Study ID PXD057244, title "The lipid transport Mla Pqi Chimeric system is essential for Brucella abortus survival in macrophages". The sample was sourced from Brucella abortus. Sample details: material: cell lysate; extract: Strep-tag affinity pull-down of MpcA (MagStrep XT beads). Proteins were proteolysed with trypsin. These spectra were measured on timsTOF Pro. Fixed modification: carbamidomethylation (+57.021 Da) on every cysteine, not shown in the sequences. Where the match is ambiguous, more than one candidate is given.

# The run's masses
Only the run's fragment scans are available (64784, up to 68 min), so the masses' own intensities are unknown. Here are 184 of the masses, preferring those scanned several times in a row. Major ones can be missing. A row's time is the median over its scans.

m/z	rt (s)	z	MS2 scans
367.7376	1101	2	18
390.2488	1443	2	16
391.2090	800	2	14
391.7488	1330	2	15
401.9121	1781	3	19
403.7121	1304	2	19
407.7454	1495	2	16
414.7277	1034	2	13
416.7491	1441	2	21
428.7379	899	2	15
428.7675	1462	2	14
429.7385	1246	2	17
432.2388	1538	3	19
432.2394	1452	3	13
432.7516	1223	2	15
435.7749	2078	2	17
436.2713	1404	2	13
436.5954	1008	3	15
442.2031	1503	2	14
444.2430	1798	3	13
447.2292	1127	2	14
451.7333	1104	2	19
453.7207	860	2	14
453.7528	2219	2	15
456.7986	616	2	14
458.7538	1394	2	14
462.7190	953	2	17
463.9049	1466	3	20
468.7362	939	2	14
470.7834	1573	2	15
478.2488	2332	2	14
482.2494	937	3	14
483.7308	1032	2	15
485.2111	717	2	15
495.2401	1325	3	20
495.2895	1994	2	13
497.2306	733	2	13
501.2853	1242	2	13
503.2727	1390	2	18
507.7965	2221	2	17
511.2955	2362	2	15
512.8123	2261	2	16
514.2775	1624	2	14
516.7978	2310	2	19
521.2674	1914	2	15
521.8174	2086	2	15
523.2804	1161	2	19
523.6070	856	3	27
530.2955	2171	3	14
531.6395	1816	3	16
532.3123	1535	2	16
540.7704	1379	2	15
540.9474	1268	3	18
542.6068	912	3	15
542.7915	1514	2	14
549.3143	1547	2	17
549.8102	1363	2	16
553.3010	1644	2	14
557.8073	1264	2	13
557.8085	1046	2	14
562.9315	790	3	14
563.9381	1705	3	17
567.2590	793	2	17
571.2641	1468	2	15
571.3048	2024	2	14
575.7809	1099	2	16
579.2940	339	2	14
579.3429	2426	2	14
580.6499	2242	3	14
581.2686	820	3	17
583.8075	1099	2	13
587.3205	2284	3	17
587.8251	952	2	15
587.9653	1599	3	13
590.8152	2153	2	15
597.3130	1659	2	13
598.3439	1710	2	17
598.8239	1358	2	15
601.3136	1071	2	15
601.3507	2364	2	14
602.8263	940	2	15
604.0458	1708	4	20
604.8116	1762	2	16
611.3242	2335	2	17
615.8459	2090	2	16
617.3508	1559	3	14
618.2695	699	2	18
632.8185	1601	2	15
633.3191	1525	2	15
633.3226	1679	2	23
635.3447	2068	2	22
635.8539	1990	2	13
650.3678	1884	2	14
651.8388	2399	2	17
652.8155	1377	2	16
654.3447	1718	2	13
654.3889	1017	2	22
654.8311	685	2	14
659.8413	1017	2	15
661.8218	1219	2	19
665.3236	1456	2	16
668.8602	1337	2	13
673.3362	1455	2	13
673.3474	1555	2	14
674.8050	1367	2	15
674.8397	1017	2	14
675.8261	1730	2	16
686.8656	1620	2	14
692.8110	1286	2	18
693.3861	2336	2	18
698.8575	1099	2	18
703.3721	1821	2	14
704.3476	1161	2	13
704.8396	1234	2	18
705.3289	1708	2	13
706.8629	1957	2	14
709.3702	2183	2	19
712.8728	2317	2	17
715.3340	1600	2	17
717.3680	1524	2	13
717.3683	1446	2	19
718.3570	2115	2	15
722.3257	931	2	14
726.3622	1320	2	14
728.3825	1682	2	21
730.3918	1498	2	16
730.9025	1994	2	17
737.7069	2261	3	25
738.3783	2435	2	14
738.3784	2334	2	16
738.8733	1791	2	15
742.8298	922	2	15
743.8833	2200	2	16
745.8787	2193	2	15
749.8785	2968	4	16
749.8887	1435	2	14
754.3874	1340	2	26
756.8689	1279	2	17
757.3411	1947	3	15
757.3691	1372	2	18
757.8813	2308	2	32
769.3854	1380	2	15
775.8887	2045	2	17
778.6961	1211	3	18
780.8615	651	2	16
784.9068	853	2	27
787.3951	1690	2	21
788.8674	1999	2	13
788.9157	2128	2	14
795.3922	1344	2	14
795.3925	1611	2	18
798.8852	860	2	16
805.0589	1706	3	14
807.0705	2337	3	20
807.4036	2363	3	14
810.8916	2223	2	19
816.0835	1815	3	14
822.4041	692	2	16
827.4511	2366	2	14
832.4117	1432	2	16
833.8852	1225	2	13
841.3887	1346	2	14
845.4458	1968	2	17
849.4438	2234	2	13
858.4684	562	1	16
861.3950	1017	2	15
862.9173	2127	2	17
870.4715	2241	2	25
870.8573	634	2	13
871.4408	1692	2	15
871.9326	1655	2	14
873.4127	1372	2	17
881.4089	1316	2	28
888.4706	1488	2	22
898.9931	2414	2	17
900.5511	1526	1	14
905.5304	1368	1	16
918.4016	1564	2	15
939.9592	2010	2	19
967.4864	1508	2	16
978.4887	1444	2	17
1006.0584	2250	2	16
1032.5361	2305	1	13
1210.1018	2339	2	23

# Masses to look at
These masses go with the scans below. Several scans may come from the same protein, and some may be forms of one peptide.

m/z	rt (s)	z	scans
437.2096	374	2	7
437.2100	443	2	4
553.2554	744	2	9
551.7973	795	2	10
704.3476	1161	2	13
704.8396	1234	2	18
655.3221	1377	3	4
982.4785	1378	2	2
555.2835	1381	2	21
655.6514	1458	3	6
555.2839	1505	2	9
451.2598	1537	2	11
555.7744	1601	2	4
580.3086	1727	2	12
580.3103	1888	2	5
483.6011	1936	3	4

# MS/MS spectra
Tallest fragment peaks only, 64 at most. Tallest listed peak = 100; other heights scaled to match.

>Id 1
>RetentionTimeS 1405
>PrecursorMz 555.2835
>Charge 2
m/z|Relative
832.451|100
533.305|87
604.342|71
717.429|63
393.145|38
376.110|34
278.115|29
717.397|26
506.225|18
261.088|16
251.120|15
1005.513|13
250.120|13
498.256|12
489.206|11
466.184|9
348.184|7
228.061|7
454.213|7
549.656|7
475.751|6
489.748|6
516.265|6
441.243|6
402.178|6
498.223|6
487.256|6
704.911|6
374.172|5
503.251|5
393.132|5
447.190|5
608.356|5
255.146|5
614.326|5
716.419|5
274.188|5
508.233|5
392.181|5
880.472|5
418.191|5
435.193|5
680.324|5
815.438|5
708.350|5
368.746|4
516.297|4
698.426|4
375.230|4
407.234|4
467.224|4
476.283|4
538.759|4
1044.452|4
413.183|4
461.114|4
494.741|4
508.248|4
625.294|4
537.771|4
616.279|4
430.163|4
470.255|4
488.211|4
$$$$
Matched peaks:
a2	250.120
b2-NH3	261.088
y2	274.188
b2	278.115
y3	375.230
b3-NH3	376.110
internal YDL	392.181
b3	393.145
y4	476.283
b4-H2O	488.211
b4-NH3	489.206
y9-NH3++	489.748
y9++	498.256
b4	506.225
y5	533.305
y6	604.342
b6-H2O	616.279
y7	717.429
y8-NH3	815.438
y8	832.451
Interpretation: NYDLAGTTVR
Confidence: secure
Source protein: 25 kDa outer-membrane immunogenic protein (omp25, Q44664)

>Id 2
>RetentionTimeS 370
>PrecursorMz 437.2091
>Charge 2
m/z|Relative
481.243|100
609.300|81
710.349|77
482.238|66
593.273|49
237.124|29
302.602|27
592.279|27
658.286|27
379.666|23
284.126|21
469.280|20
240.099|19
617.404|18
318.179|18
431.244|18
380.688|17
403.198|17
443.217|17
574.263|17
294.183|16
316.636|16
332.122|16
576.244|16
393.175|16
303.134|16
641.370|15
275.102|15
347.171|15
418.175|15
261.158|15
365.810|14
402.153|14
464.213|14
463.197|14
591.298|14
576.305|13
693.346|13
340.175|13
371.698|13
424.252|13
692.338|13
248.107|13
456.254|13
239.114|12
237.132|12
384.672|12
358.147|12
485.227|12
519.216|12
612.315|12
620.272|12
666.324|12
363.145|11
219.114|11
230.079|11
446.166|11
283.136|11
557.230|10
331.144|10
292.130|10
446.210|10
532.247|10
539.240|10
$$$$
Matched peaks:
a2	237.124
y2	261.158
y3	318.179
b3	393.175
internal QYGN	463.197
y4-NH3	464.213
y4	481.243
y5-NH3	592.279
y5	609.300
y6-H2O	692.338
y6	710.349
Interpretation: YTQYGNK
Confidence: secure
Source protein: 25 kDa outer-membrane immunogenic protein (omp25, Q44664)

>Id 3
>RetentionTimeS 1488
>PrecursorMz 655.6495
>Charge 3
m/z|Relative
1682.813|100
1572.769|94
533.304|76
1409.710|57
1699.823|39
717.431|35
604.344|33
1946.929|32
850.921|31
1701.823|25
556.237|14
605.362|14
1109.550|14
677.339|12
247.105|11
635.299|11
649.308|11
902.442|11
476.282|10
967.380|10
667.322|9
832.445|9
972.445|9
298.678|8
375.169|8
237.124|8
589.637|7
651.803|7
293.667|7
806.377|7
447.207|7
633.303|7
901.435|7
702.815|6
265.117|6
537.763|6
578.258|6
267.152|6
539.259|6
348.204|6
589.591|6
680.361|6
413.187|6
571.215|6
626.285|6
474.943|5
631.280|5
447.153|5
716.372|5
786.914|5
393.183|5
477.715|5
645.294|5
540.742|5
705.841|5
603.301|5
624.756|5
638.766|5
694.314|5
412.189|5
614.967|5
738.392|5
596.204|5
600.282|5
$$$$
Compared with scan 1, this peptide measures about 855.37 Da heavier. The peaks in common include scan 1's y4, y5, y6, y7 and y8.
Matched peaks:
a2	237.124
b2-H2O	247.105
b2	265.117
y5++	267.152
y6-H2O++	293.667
b3-H2O	375.169
b3	393.183
y4	476.282
y5	533.304
b4	556.237
y6	604.344
b10++	624.756
y7	717.431
y8	832.445
y15++	850.921
y16++	901.435
y10	1109.550
y13	1409.710
y14	1572.769
y15-H2O	1682.813
Interpretation: YTQYGN[Deamidated]KNYDLAGTTVR
Confidence: probable
Source protein: 25 kDa outer-membrane immunogenic protein (omp25, Q44664)

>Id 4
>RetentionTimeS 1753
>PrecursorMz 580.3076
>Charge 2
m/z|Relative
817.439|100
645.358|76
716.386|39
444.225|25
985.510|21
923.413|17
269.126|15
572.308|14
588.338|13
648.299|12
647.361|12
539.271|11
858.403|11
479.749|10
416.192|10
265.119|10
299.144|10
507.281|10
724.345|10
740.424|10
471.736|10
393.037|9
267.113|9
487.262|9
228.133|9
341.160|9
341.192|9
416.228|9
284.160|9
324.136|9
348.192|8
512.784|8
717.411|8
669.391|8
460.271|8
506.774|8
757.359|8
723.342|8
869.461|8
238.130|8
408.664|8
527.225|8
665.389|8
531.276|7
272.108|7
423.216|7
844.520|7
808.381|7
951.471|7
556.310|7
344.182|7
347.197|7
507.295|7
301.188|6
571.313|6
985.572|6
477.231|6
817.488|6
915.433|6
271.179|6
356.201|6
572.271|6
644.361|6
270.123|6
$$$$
Matched peaks:
y3	347.197
internal GWTA	416.192
a4	416.228
b4	444.225
y4	460.271
precursor-H2O++	571.313
y6	588.338
y7	645.358
y8	716.386
y9	817.439
y10-H2O	985.510
Interpretation: VGWTAGAGLEAK
Confidence: secure
Source protein: 25 kDa outer-membrane immunogenic protein (omp25, Q44664)

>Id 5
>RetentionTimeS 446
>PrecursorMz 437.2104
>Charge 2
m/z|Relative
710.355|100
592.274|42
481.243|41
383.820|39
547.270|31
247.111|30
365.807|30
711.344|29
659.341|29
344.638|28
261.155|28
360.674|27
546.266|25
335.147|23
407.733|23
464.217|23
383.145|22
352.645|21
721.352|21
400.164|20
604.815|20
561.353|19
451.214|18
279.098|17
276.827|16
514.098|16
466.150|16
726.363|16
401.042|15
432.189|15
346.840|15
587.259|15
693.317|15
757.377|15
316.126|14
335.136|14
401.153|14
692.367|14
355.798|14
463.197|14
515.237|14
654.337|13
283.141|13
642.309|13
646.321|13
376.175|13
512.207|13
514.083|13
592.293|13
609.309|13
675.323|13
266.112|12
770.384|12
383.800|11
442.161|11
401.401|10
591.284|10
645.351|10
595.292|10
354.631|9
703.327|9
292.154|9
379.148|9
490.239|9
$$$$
Same precursor as scan 2. The peaks in common include that scan's y2, y4, y5 and y6.
Matched peaks:
b2-H2O	247.111
y2	261.155
internal YGN	335.136
internal QYGN	463.197
y4-NH3	464.217
y4	481.243
y5-NH3	592.274
y5	609.309
y6-NH3	693.317
y6	710.355
Interpretation: YTQYGNK
Confidence: secure
Source protein: 25 kDa outer-membrane immunogenic protein (omp25, Q44664)

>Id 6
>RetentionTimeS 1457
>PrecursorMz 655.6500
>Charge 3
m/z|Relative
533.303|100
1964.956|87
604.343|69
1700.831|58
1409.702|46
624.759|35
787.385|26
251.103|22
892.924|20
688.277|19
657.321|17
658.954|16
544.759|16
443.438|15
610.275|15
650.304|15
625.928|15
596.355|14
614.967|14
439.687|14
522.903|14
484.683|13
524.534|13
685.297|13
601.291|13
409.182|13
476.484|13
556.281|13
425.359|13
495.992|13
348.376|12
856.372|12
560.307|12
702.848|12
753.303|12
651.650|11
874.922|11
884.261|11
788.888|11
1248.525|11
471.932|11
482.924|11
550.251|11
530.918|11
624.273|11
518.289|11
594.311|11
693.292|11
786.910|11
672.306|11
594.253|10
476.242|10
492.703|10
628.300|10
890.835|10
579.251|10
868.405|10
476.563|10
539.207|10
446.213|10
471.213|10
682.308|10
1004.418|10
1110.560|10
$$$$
Matched peaks:
y5	533.303
b4-NH3	539.207
y6	604.343
b10++	624.759
b11-H2O++	672.306
y16-NH3++	892.924
y10	1110.560
b10	1248.525
y13	1409.702
y15	1700.831
Interpretation: YTQYGNKN[Deamidated]YDLAGTTVR
Confidence: uncertain
Close rivals: YTQYGN[Deamidated]KNYDLAGTTVR (outside chance)
The doubt is over which residue is modified.
Source protein: 25 kDa outer-membrane immunogenic protein (omp25, Q44664), if the peptide is right

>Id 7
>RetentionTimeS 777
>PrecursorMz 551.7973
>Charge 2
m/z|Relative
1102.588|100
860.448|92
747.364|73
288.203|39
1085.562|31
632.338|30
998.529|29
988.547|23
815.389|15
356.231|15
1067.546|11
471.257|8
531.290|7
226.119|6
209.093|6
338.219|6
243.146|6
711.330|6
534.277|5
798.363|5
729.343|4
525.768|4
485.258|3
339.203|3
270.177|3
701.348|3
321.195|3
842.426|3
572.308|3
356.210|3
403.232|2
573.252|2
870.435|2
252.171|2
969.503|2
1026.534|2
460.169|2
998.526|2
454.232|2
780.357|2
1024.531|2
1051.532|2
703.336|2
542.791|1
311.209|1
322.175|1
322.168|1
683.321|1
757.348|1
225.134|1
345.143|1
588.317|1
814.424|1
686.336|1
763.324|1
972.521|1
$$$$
Matched peaks:
b2-H2O	225.134
b2-NH3	226.119
b2	243.146
y2	288.203
b3-H2O	338.219
b3-NH3	339.203
internal DTQ	345.143
b3	356.231
y3	403.232
b4-NH3	454.232
internal DTQD	460.169
b4	471.257
y4	531.290
precursor-H2O++	542.791
b5	572.308
y5	632.338
y6	747.364
b7-NH3	798.363
b7	815.389
y7	860.448
y8	988.547
precursor	1102.588
Interpretation: NKLDTQDIR
Confidence: secure
Source protein: 25 kDa outer-membrane immunogenic protein (omp25, Q44664)

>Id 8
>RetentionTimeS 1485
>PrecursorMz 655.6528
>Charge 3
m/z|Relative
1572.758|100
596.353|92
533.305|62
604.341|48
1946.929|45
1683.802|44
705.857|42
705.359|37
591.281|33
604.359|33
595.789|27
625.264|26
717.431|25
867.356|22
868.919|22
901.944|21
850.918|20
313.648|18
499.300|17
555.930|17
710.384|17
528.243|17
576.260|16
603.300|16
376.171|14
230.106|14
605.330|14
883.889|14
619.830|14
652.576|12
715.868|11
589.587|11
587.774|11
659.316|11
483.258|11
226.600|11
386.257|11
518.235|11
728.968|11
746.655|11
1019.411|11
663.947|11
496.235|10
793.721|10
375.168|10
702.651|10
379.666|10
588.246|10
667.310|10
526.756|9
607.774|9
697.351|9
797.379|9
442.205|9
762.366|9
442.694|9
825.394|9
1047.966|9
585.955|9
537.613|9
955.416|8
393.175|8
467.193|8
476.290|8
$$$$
The same precursor as scan 3 and at about the same time. A modification may sit on another residue here, which would move the fragments between the two sites. The peaks in common include scan 3's b3, y4, y5, y6, y7, y14 and y15++.
Matched peaks:
b3-H2O	375.168
b3	393.175
y4	476.290
y5	533.305
y6	604.341
y11++	619.830
y13++	705.359
y13++ 13C	705.857
y7	717.431
y15++	850.918
y14	1572.758
y15-NH3	1683.802
Interpretation: YTQYGNKN[Deamidated]YDLAGTTVR
Confidence: probable
Close rivals: YTQYGN[Deamidated]KNYDLAGTTVR (outside chance)
The doubt is over which residue is modified.
Source protein: 25 kDa outer-membrane immunogenic protein (omp25, Q44664)

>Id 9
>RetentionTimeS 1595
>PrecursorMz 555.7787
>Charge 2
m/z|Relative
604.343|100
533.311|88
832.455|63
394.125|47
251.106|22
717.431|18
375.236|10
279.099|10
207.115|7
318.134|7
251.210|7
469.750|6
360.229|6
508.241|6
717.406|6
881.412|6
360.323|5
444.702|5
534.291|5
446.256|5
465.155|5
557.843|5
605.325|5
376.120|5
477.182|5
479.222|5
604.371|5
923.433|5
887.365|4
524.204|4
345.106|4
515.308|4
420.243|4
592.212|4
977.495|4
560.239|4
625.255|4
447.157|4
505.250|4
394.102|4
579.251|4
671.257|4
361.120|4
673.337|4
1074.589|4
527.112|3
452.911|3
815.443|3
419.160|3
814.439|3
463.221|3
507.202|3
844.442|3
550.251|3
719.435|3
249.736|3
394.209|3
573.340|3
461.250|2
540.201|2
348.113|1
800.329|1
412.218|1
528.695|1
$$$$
Compared with scan 1, the neutral mass is about 0.99 Da heavier. The peaks in common include that scan's y3, y5, y6, y7 and y8. Shifted by that mass: that scan's b2 to 279.099, b3 to 394.125.
Matched peaks:
a2	251.106
b2	279.099
y3	375.236
b3-H2O	376.120
b3	394.125
internal YDLA	463.221
y5	533.311
b5-H2O	560.239
y6	604.343
y7	717.431
y8-H2O	814.439
y8	832.455
Interpretation: N[Deamidated]YDLAGTTVR
Confidence: probable
Source protein: 25 kDa outer-membrane immunogenic protein (omp25, Q44664)

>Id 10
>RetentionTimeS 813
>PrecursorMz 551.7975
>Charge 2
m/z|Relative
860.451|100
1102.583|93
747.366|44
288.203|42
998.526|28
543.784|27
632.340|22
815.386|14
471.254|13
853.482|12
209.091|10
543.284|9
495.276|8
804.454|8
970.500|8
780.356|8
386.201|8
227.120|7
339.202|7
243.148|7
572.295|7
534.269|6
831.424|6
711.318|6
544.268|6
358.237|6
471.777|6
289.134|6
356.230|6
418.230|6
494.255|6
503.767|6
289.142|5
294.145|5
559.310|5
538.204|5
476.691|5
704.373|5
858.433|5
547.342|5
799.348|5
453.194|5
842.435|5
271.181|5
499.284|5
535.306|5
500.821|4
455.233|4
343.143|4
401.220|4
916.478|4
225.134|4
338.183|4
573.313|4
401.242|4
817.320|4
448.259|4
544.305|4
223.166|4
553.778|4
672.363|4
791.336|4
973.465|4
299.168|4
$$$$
Same precursor as scan 7. The peaks in common include scan 7's b3, b4, b5, b7, y2, y5, y6 and y7.
Matched peaks:
b2-H2O	225.134
b2	243.148
y2-NH3	271.181
y2	288.203
b3-NH3	339.202
b3	356.230
y3-NH3	386.201
b4	471.254
precursor-NH3++	543.284
b5	572.295
y5	632.340
y6	747.366
b7	815.386
y7-H2O	842.435
y7	860.451
precursor	1102.583
Interpretation: NKLDTQDIR
Confidence: secure
Source protein: 25 kDa outer-membrane immunogenic protein (omp25, Q44664)

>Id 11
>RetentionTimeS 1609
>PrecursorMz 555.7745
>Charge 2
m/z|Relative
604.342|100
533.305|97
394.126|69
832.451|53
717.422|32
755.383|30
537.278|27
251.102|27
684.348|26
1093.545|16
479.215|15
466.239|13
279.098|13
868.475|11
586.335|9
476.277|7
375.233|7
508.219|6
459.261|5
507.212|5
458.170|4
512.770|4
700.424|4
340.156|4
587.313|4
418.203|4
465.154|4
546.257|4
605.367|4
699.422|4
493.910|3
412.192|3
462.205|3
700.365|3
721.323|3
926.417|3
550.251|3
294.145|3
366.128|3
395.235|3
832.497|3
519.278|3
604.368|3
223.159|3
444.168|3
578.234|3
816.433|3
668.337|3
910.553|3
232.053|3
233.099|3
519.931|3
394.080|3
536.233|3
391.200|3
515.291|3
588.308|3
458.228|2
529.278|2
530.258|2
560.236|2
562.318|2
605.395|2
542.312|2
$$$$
Same precursor as scan 9 and at about the same time. Recurring here: that scan's b2, b3, y3, y5, y6, y7 and y8.
Matched peaks:
a2	251.102
b2	279.098
a3	366.128
y3	375.233
b3	394.126
y4-NH3	459.261
y4	476.277
a4	479.215
b4	507.212
y5-H2O	515.291
y5	533.305
a5	550.251
b5-H2O	560.236
b5	578.234
y6-H2O	586.335
y6-NH3	587.313
y6	604.342
y7-H2O	699.422
y7	717.422
y8	832.451
Interpretation: N[Deamidated]YDLAGTTVR
Confidence: secure
Source protein: 25 kDa outer-membrane immunogenic protein (omp25, Q44664)

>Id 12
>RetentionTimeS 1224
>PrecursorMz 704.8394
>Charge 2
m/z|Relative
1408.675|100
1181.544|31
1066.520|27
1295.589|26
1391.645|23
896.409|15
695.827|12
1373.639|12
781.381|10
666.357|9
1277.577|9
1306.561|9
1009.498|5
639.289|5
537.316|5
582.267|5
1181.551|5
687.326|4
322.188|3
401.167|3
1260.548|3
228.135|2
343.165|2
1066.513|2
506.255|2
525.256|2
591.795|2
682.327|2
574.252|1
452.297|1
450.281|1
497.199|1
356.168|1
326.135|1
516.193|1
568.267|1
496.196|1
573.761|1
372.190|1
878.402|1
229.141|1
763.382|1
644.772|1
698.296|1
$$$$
Matched peaks:
b2	228.135
y2	322.188
b3-NH3	326.135
b3	343.165
internal N[Deamidated]GLD	401.167
y3	450.281
y9-NH3++	525.256
y4	537.316
y10-H2O++	582.267
y11-H2O++	639.289
y5	666.357
precursor-H2O++	695.827
y6-H2O	763.382
y6	781.381
y7-H2O	878.402
y7	896.409
y8	1009.498
y9	1066.513
y10	1181.544
y11-H2O	1277.577
y11	1295.589
precursor	1408.675
Interpretation: LNN[Deamidated]GLDDESKFR
Confidence: secure
Source protein: 25 kDa outer-membrane immunogenic protein (omp25, Q44664)

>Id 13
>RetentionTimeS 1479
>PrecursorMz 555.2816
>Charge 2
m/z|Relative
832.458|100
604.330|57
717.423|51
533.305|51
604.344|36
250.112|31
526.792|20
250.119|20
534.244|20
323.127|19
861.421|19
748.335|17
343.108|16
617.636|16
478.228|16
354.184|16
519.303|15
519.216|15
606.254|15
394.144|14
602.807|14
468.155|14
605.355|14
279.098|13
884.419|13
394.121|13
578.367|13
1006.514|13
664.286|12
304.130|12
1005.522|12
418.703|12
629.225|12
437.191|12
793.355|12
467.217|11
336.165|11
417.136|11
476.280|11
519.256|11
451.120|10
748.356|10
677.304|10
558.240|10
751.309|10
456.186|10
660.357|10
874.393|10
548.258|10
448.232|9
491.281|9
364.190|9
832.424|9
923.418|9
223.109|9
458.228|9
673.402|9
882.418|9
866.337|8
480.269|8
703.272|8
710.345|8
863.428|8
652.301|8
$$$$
Same precursor as scan 1. The peaks in common include scan 1's y4, y5, y6, y7 and y8.
Matched peaks:
a2	250.119
y4	476.280
y5	533.305
y6	604.344
y7	717.423
y8	832.458
Interpretation: NYDLAGTTVR
Confidence: secure
Source protein: 25 kDa outer-membrane immunogenic protein (omp25, Q44664)

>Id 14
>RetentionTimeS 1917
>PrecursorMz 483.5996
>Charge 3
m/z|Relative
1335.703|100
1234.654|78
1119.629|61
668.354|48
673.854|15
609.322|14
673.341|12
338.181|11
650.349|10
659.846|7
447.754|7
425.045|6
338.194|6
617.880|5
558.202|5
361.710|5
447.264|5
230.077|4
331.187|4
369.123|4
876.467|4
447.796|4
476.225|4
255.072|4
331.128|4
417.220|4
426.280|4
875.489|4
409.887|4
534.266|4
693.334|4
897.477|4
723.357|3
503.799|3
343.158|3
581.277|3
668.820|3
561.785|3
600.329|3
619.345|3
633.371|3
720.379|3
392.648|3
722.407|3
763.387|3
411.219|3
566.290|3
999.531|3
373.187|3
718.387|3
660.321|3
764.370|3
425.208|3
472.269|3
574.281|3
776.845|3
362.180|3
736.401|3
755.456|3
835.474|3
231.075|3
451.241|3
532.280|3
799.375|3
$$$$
Matched peaks:
internal DN	230.077
internal TDN	331.128
y2	338.181
internal LGRV	426.280
y4	566.290
y10-NH3++	609.322
y11-NH3++	659.846
y11++	668.354
y9	1119.629
y10	1234.654
y11	1335.703
Interpretation: LTDNILGRVEYR
Confidence: secure
Source protein: 25 kDa outer-membrane immunogenic protein (omp25, Q44664)

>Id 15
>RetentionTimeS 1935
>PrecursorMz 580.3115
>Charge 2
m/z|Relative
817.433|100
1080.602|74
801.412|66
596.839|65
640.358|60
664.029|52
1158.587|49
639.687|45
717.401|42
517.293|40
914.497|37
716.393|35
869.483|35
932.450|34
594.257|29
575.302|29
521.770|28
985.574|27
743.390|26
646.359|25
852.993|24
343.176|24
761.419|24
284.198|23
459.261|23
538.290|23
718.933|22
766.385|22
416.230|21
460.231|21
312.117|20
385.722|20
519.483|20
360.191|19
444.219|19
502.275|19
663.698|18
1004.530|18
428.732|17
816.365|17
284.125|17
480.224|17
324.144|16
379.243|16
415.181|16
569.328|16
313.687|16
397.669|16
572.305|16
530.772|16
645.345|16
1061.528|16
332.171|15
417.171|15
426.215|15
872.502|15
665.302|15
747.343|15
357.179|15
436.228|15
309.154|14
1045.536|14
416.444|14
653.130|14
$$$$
Same precursor as scan 4, but 3 min later. The peaks in common include scan 4's b4, y7, y8 and y9.
Matched peaks:
b3	343.176
b4-H2O	426.215
b4	444.219
y5	517.293
y11-H2O++	521.770
y11++	530.772
y7	645.345
y8	716.393
y9	817.433
Interpretation: VGWTAGAGLEAK
Confidence: probable
Source protein: 25 kDa outer-membrane immunogenic protein (omp25, Q44664)

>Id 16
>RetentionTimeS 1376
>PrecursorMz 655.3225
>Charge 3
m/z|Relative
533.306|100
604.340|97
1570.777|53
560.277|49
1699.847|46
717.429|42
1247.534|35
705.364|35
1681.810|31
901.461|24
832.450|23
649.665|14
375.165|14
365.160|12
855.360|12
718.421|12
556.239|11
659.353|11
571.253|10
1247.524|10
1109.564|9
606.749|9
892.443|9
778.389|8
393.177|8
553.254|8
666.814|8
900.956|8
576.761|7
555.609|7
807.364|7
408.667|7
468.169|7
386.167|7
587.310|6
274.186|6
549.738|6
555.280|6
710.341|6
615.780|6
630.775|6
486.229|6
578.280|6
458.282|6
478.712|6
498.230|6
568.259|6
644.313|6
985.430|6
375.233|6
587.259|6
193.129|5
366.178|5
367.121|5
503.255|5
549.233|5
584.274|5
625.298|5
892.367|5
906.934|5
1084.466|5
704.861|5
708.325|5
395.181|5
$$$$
Compared with scan 3, this peptide measures about 0.98 Da lighter. Recurring here: scan 3's b3, b4, y5, y6, y7, y8 and y10. Moved by the same mass, divided by the ion's charge: scan 3's y16++ to 900.956.
Matched peaks:
y2	274.186
b3-H2O	375.165
y3	375.233
b3	393.177
y5	533.306
y10++	555.280
b4	556.239
y6-NH3	587.310
y6	604.340
y13++	704.861
y7	717.429
y8	832.450
y16-NH3++	892.443
y16++	900.956
y10	1109.564
b10	1247.534
y15-H2O	1681.810
y15	1699.847
Interpretation: YTQYGNKNYDLAGTTVR
Confidence: secure
Source protein: 25 kDa outer-membrane immunogenic protein (omp25, Q44664)

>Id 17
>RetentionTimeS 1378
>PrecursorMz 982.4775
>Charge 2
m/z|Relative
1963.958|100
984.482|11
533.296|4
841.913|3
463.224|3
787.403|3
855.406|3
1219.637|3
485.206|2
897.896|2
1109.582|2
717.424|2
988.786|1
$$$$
Matched peaks:
y5	533.296
y7	717.424
y15-NH3++	841.913
b7	855.406
y11-H2O	1219.637
precursor	1963.958
Interpretation: YTQYGNKNYDLAGTTVR
Confidence: uncertain
Source protein: 25 kDa outer-membrane immunogenic protein (omp25, Q44664), if the peptide is right

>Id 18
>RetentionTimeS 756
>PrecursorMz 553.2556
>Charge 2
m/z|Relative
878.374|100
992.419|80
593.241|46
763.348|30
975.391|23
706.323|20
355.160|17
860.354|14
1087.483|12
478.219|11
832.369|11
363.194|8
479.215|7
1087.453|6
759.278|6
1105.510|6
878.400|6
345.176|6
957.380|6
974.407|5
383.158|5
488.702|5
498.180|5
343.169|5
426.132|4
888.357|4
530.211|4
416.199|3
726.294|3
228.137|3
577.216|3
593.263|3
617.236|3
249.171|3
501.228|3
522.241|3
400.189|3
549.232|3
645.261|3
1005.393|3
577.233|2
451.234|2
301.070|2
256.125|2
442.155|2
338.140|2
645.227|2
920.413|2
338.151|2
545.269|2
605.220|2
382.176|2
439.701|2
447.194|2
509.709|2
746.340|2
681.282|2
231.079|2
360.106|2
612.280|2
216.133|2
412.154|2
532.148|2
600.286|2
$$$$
Relative to scan 12, this peptide measures about 303.17 Da lighter. Shared peaks include that scan's b2. Shifted by that mass: scan 12's y5 to 363.194 (y3 here), y6 to 478.219 (y4 here), y7 to 593.241 (y5 here), y8 to 706.323 (y6 here), y9 to 763.348 (y7 here).
Matched peaks:
y2-H2O	216.133
b2	228.137
y3-H2O	345.176
internal DDE	360.106
y3	363.194
y7++	382.176
b4-NH3	383.158
b4	400.189
y4	478.219
y5	593.241
y6	706.323
b7-NH3	726.294
y7	763.348
y8-H2O	860.354
y8	878.374
y9-H2O	974.407
y9-NH3	975.391
y9	992.419
precursor	1105.510
Interpretation: LNN[Deamidated]GLDDESK
Confidence: secure
Source protein: 25 kDa outer-membrane immunogenic protein (omp25, Q44664)

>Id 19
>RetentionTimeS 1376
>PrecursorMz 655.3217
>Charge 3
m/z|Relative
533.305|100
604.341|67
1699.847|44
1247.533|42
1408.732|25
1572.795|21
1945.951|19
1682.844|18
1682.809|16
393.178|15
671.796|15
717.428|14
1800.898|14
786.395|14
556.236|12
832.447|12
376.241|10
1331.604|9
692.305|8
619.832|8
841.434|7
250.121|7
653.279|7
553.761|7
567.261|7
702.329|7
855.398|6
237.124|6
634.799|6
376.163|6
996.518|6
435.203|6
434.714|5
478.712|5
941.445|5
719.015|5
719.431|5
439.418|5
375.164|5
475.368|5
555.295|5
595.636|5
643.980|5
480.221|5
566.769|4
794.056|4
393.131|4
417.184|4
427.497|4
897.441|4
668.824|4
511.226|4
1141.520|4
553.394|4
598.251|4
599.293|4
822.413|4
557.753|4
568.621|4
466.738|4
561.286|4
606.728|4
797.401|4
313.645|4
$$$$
Same precursor as scan 16 and at about the same time. The peaks in common include that scan's b3, b4, b10, y5, y6, y7, y8 and y15.
Matched peaks:
a2	237.124
b3-H2O	375.164
b3	393.178
y5	533.305
b4	556.236
b9-H2O++	557.753
y6	604.341
b11-H2O++	671.796
y7	717.428
y14++	786.395
y8	832.447
y15-H2O++	841.434
b7	855.398
b10	1247.533
y13	1408.732
y15-NH3	1682.809
y15	1699.847
y16	1800.898
Interpretation: YTQYGNKNYDLAGTTVR
Confidence: secure
Source protein: 25 kDa outer-membrane immunogenic protein (omp25, Q44664)

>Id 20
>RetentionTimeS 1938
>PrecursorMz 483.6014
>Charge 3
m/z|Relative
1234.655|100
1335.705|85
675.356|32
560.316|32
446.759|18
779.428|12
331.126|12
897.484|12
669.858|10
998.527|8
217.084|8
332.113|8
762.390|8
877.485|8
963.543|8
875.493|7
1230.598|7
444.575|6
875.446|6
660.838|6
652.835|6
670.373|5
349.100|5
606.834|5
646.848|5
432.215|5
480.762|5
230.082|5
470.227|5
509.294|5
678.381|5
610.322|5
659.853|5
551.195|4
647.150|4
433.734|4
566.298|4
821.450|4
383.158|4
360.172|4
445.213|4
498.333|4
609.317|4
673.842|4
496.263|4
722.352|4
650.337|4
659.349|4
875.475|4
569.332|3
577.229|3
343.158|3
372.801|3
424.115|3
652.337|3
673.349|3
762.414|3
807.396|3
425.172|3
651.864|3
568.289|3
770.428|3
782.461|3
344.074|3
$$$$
Same precursor as scan 14 and at about the same time. The peaks in common include that scan's y4, y10 and y11.
Matched peaks:
internal TD	217.084
internal TDN	331.126
b8-NH3++	433.734
y7++	446.759
y9++	560.316
y4	566.298
y10-NH3++	609.317
y11-H2O++	659.349
y11-NH3++	659.853
b6	670.373
y6-NH3	762.390
y6	779.428
y7-NH3	875.475
y10	1234.655
y11	1335.705
Interpretation: LTDNILGRVEYR
Confidence: secure
Source protein: 25 kDa outer-membrane immunogenic protein (omp25, Q44664)

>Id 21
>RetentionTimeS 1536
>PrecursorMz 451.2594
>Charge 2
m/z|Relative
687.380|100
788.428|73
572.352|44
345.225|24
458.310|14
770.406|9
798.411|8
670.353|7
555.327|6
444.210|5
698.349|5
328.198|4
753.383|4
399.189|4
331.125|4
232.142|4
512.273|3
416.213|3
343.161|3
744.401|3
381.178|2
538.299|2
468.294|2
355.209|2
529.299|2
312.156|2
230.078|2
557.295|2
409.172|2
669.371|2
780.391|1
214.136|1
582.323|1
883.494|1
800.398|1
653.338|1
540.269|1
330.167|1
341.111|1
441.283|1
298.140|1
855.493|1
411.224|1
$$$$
Compared with scan 14, the neutral mass is about 547.27 Da lighter. Moved by the same mass: scan 14's y9 to 572.352 (y5 here), y10 to 687.380 (y6 here), y11 to 788.428 (y7 here).
Matched peaks:
internal DN	230.078
y2	232.142
b3-H2O	312.156
y3-NH3	328.198
b3	330.167
internal TDN	331.125
internal DNI	343.161
y3	345.225
a4	416.213
y4-NH3	441.283
b4	444.210
y4	458.310
a5	529.299
b5-NH3	540.269
y5-NH3	555.327
b5	557.295
y5	572.352
y6-H2O	669.371
y6-NH3	670.353
y6	687.380
y7	788.428
Interpretation: LTDNILGR
Confidence: secure
Source protein: 25 kDa outer-membrane immunogenic protein (omp25, Q44664)

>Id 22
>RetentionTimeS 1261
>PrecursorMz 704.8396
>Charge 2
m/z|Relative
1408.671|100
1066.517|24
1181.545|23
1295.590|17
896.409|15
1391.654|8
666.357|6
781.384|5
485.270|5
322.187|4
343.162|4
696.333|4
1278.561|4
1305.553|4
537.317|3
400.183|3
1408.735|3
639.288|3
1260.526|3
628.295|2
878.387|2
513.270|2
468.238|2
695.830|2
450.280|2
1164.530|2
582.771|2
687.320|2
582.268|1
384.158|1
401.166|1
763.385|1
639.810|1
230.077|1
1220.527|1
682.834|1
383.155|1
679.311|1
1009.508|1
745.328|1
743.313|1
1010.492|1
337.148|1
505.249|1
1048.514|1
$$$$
The same precursor as scan 12. Recurring here: scan 12's y4, y5, y6, y7, y8, y9, y10 and y11.
Matched peaks:
internal NN[Deamidated]	230.077
y2	322.187
b3	343.162
b4-NH3	383.155
b4	400.183
internal N[Deamidated]GLD	401.166
y3	450.280
a5	485.270
y8++	505.249
b5	513.270
y4	537.317
y10-H2O++	582.268
y10-H2O++ 13C	582.771
b6	628.295
y11-H2O++	639.288
y5	666.357
precursor-H2O++	695.830
precursor-NH3++	696.333
b7	743.313
y6	781.384
y7	896.409
y8	1009.508
y9-H2O	1048.514
y9	1066.517
y10-NH3	1164.530
y10	1181.545
y11-NH3	1278.561
y11	1295.590
precursor	1408.671
Interpretation: LNN[Deamidated]GLDDESKFR
Confidence: secure
Source protein: 25 kDa outer-membrane immunogenic protein (omp25, Q44664)

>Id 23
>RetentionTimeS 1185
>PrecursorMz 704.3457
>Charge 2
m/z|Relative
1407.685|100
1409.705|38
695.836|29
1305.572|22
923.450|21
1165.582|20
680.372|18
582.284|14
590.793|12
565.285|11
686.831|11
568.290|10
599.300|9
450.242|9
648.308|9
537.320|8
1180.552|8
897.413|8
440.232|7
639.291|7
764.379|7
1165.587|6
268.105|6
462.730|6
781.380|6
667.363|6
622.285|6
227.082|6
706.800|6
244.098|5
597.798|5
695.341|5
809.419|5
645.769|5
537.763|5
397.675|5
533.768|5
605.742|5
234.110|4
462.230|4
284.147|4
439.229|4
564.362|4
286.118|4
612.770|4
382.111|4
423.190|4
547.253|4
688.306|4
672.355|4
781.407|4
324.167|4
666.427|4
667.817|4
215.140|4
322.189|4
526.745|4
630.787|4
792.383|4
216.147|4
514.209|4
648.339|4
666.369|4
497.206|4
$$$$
Compared with scan 12, this peptide measures about 0.99 Da lighter. Shared peaks include scan 12's y2, y4, y5 and y6. Shifted by that mass: that scan's y10 to 1180.552.
Matched peaks:
y2	322.189
b3-H2O	324.167
y9++	533.768
y4	537.320
y10-NH3++	582.284
y10++	590.793
y11-NH3++	639.291
y5-H2O	648.339
y5	666.369
precursor-H2O++	695.341
precursor-NH3++	695.836
y6-NH3	764.379
y6	781.380
y10	1180.552
Interpretation: LNNGLDDESKFR
Confidence: secure
Source protein: 25 kDa outer-membrane immunogenic protein (omp25, Q44664)

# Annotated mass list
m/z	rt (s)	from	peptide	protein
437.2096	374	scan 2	YTQYGNK	omp25
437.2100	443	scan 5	YTQYGNK	omp25
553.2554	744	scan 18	LNN[Deamidated]GLDDESK	omp25
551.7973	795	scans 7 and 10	NKLDTQDIR	omp25
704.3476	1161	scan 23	LNNGLDDESKFR	omp25
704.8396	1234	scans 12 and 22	LNN[Deamidated]GLDDESKFR	omp25
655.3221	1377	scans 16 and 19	YTQYGNKNYDLAGTTVR	omp25
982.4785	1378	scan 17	YTQYGNKNYDLAGTTVR (uncertain)	omp25, if the peptide is right
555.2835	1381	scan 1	NYDLAGTTVR	omp25
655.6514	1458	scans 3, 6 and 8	YTQYGN[Deamidated]KNYDLAGTTVR	omp25
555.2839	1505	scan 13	NYDLAGTTVR	omp25
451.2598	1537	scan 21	LTDNILGR	omp25
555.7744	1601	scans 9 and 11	N[Deamidated]YDLAGTTVR	omp25
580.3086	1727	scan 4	VGWTAGAGLEAK	omp25
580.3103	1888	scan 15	VGWTAGAGLEAK	omp25
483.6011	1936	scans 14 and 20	LTDNILGRVEYR	omp25

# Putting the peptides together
- Scans 1, 2, 3, 4, 5, 7, 8, 9, 10, 11, 12, 13, 14, 15, 16, 18, 19, 20, 21, 22 and 23: 9 peptides of 25 kDa outer-membrane immunogenic protein (omp25, Q44664). These scans cover residues 145-206 of its 213 residues. Scans 6 and 17 may belong here too.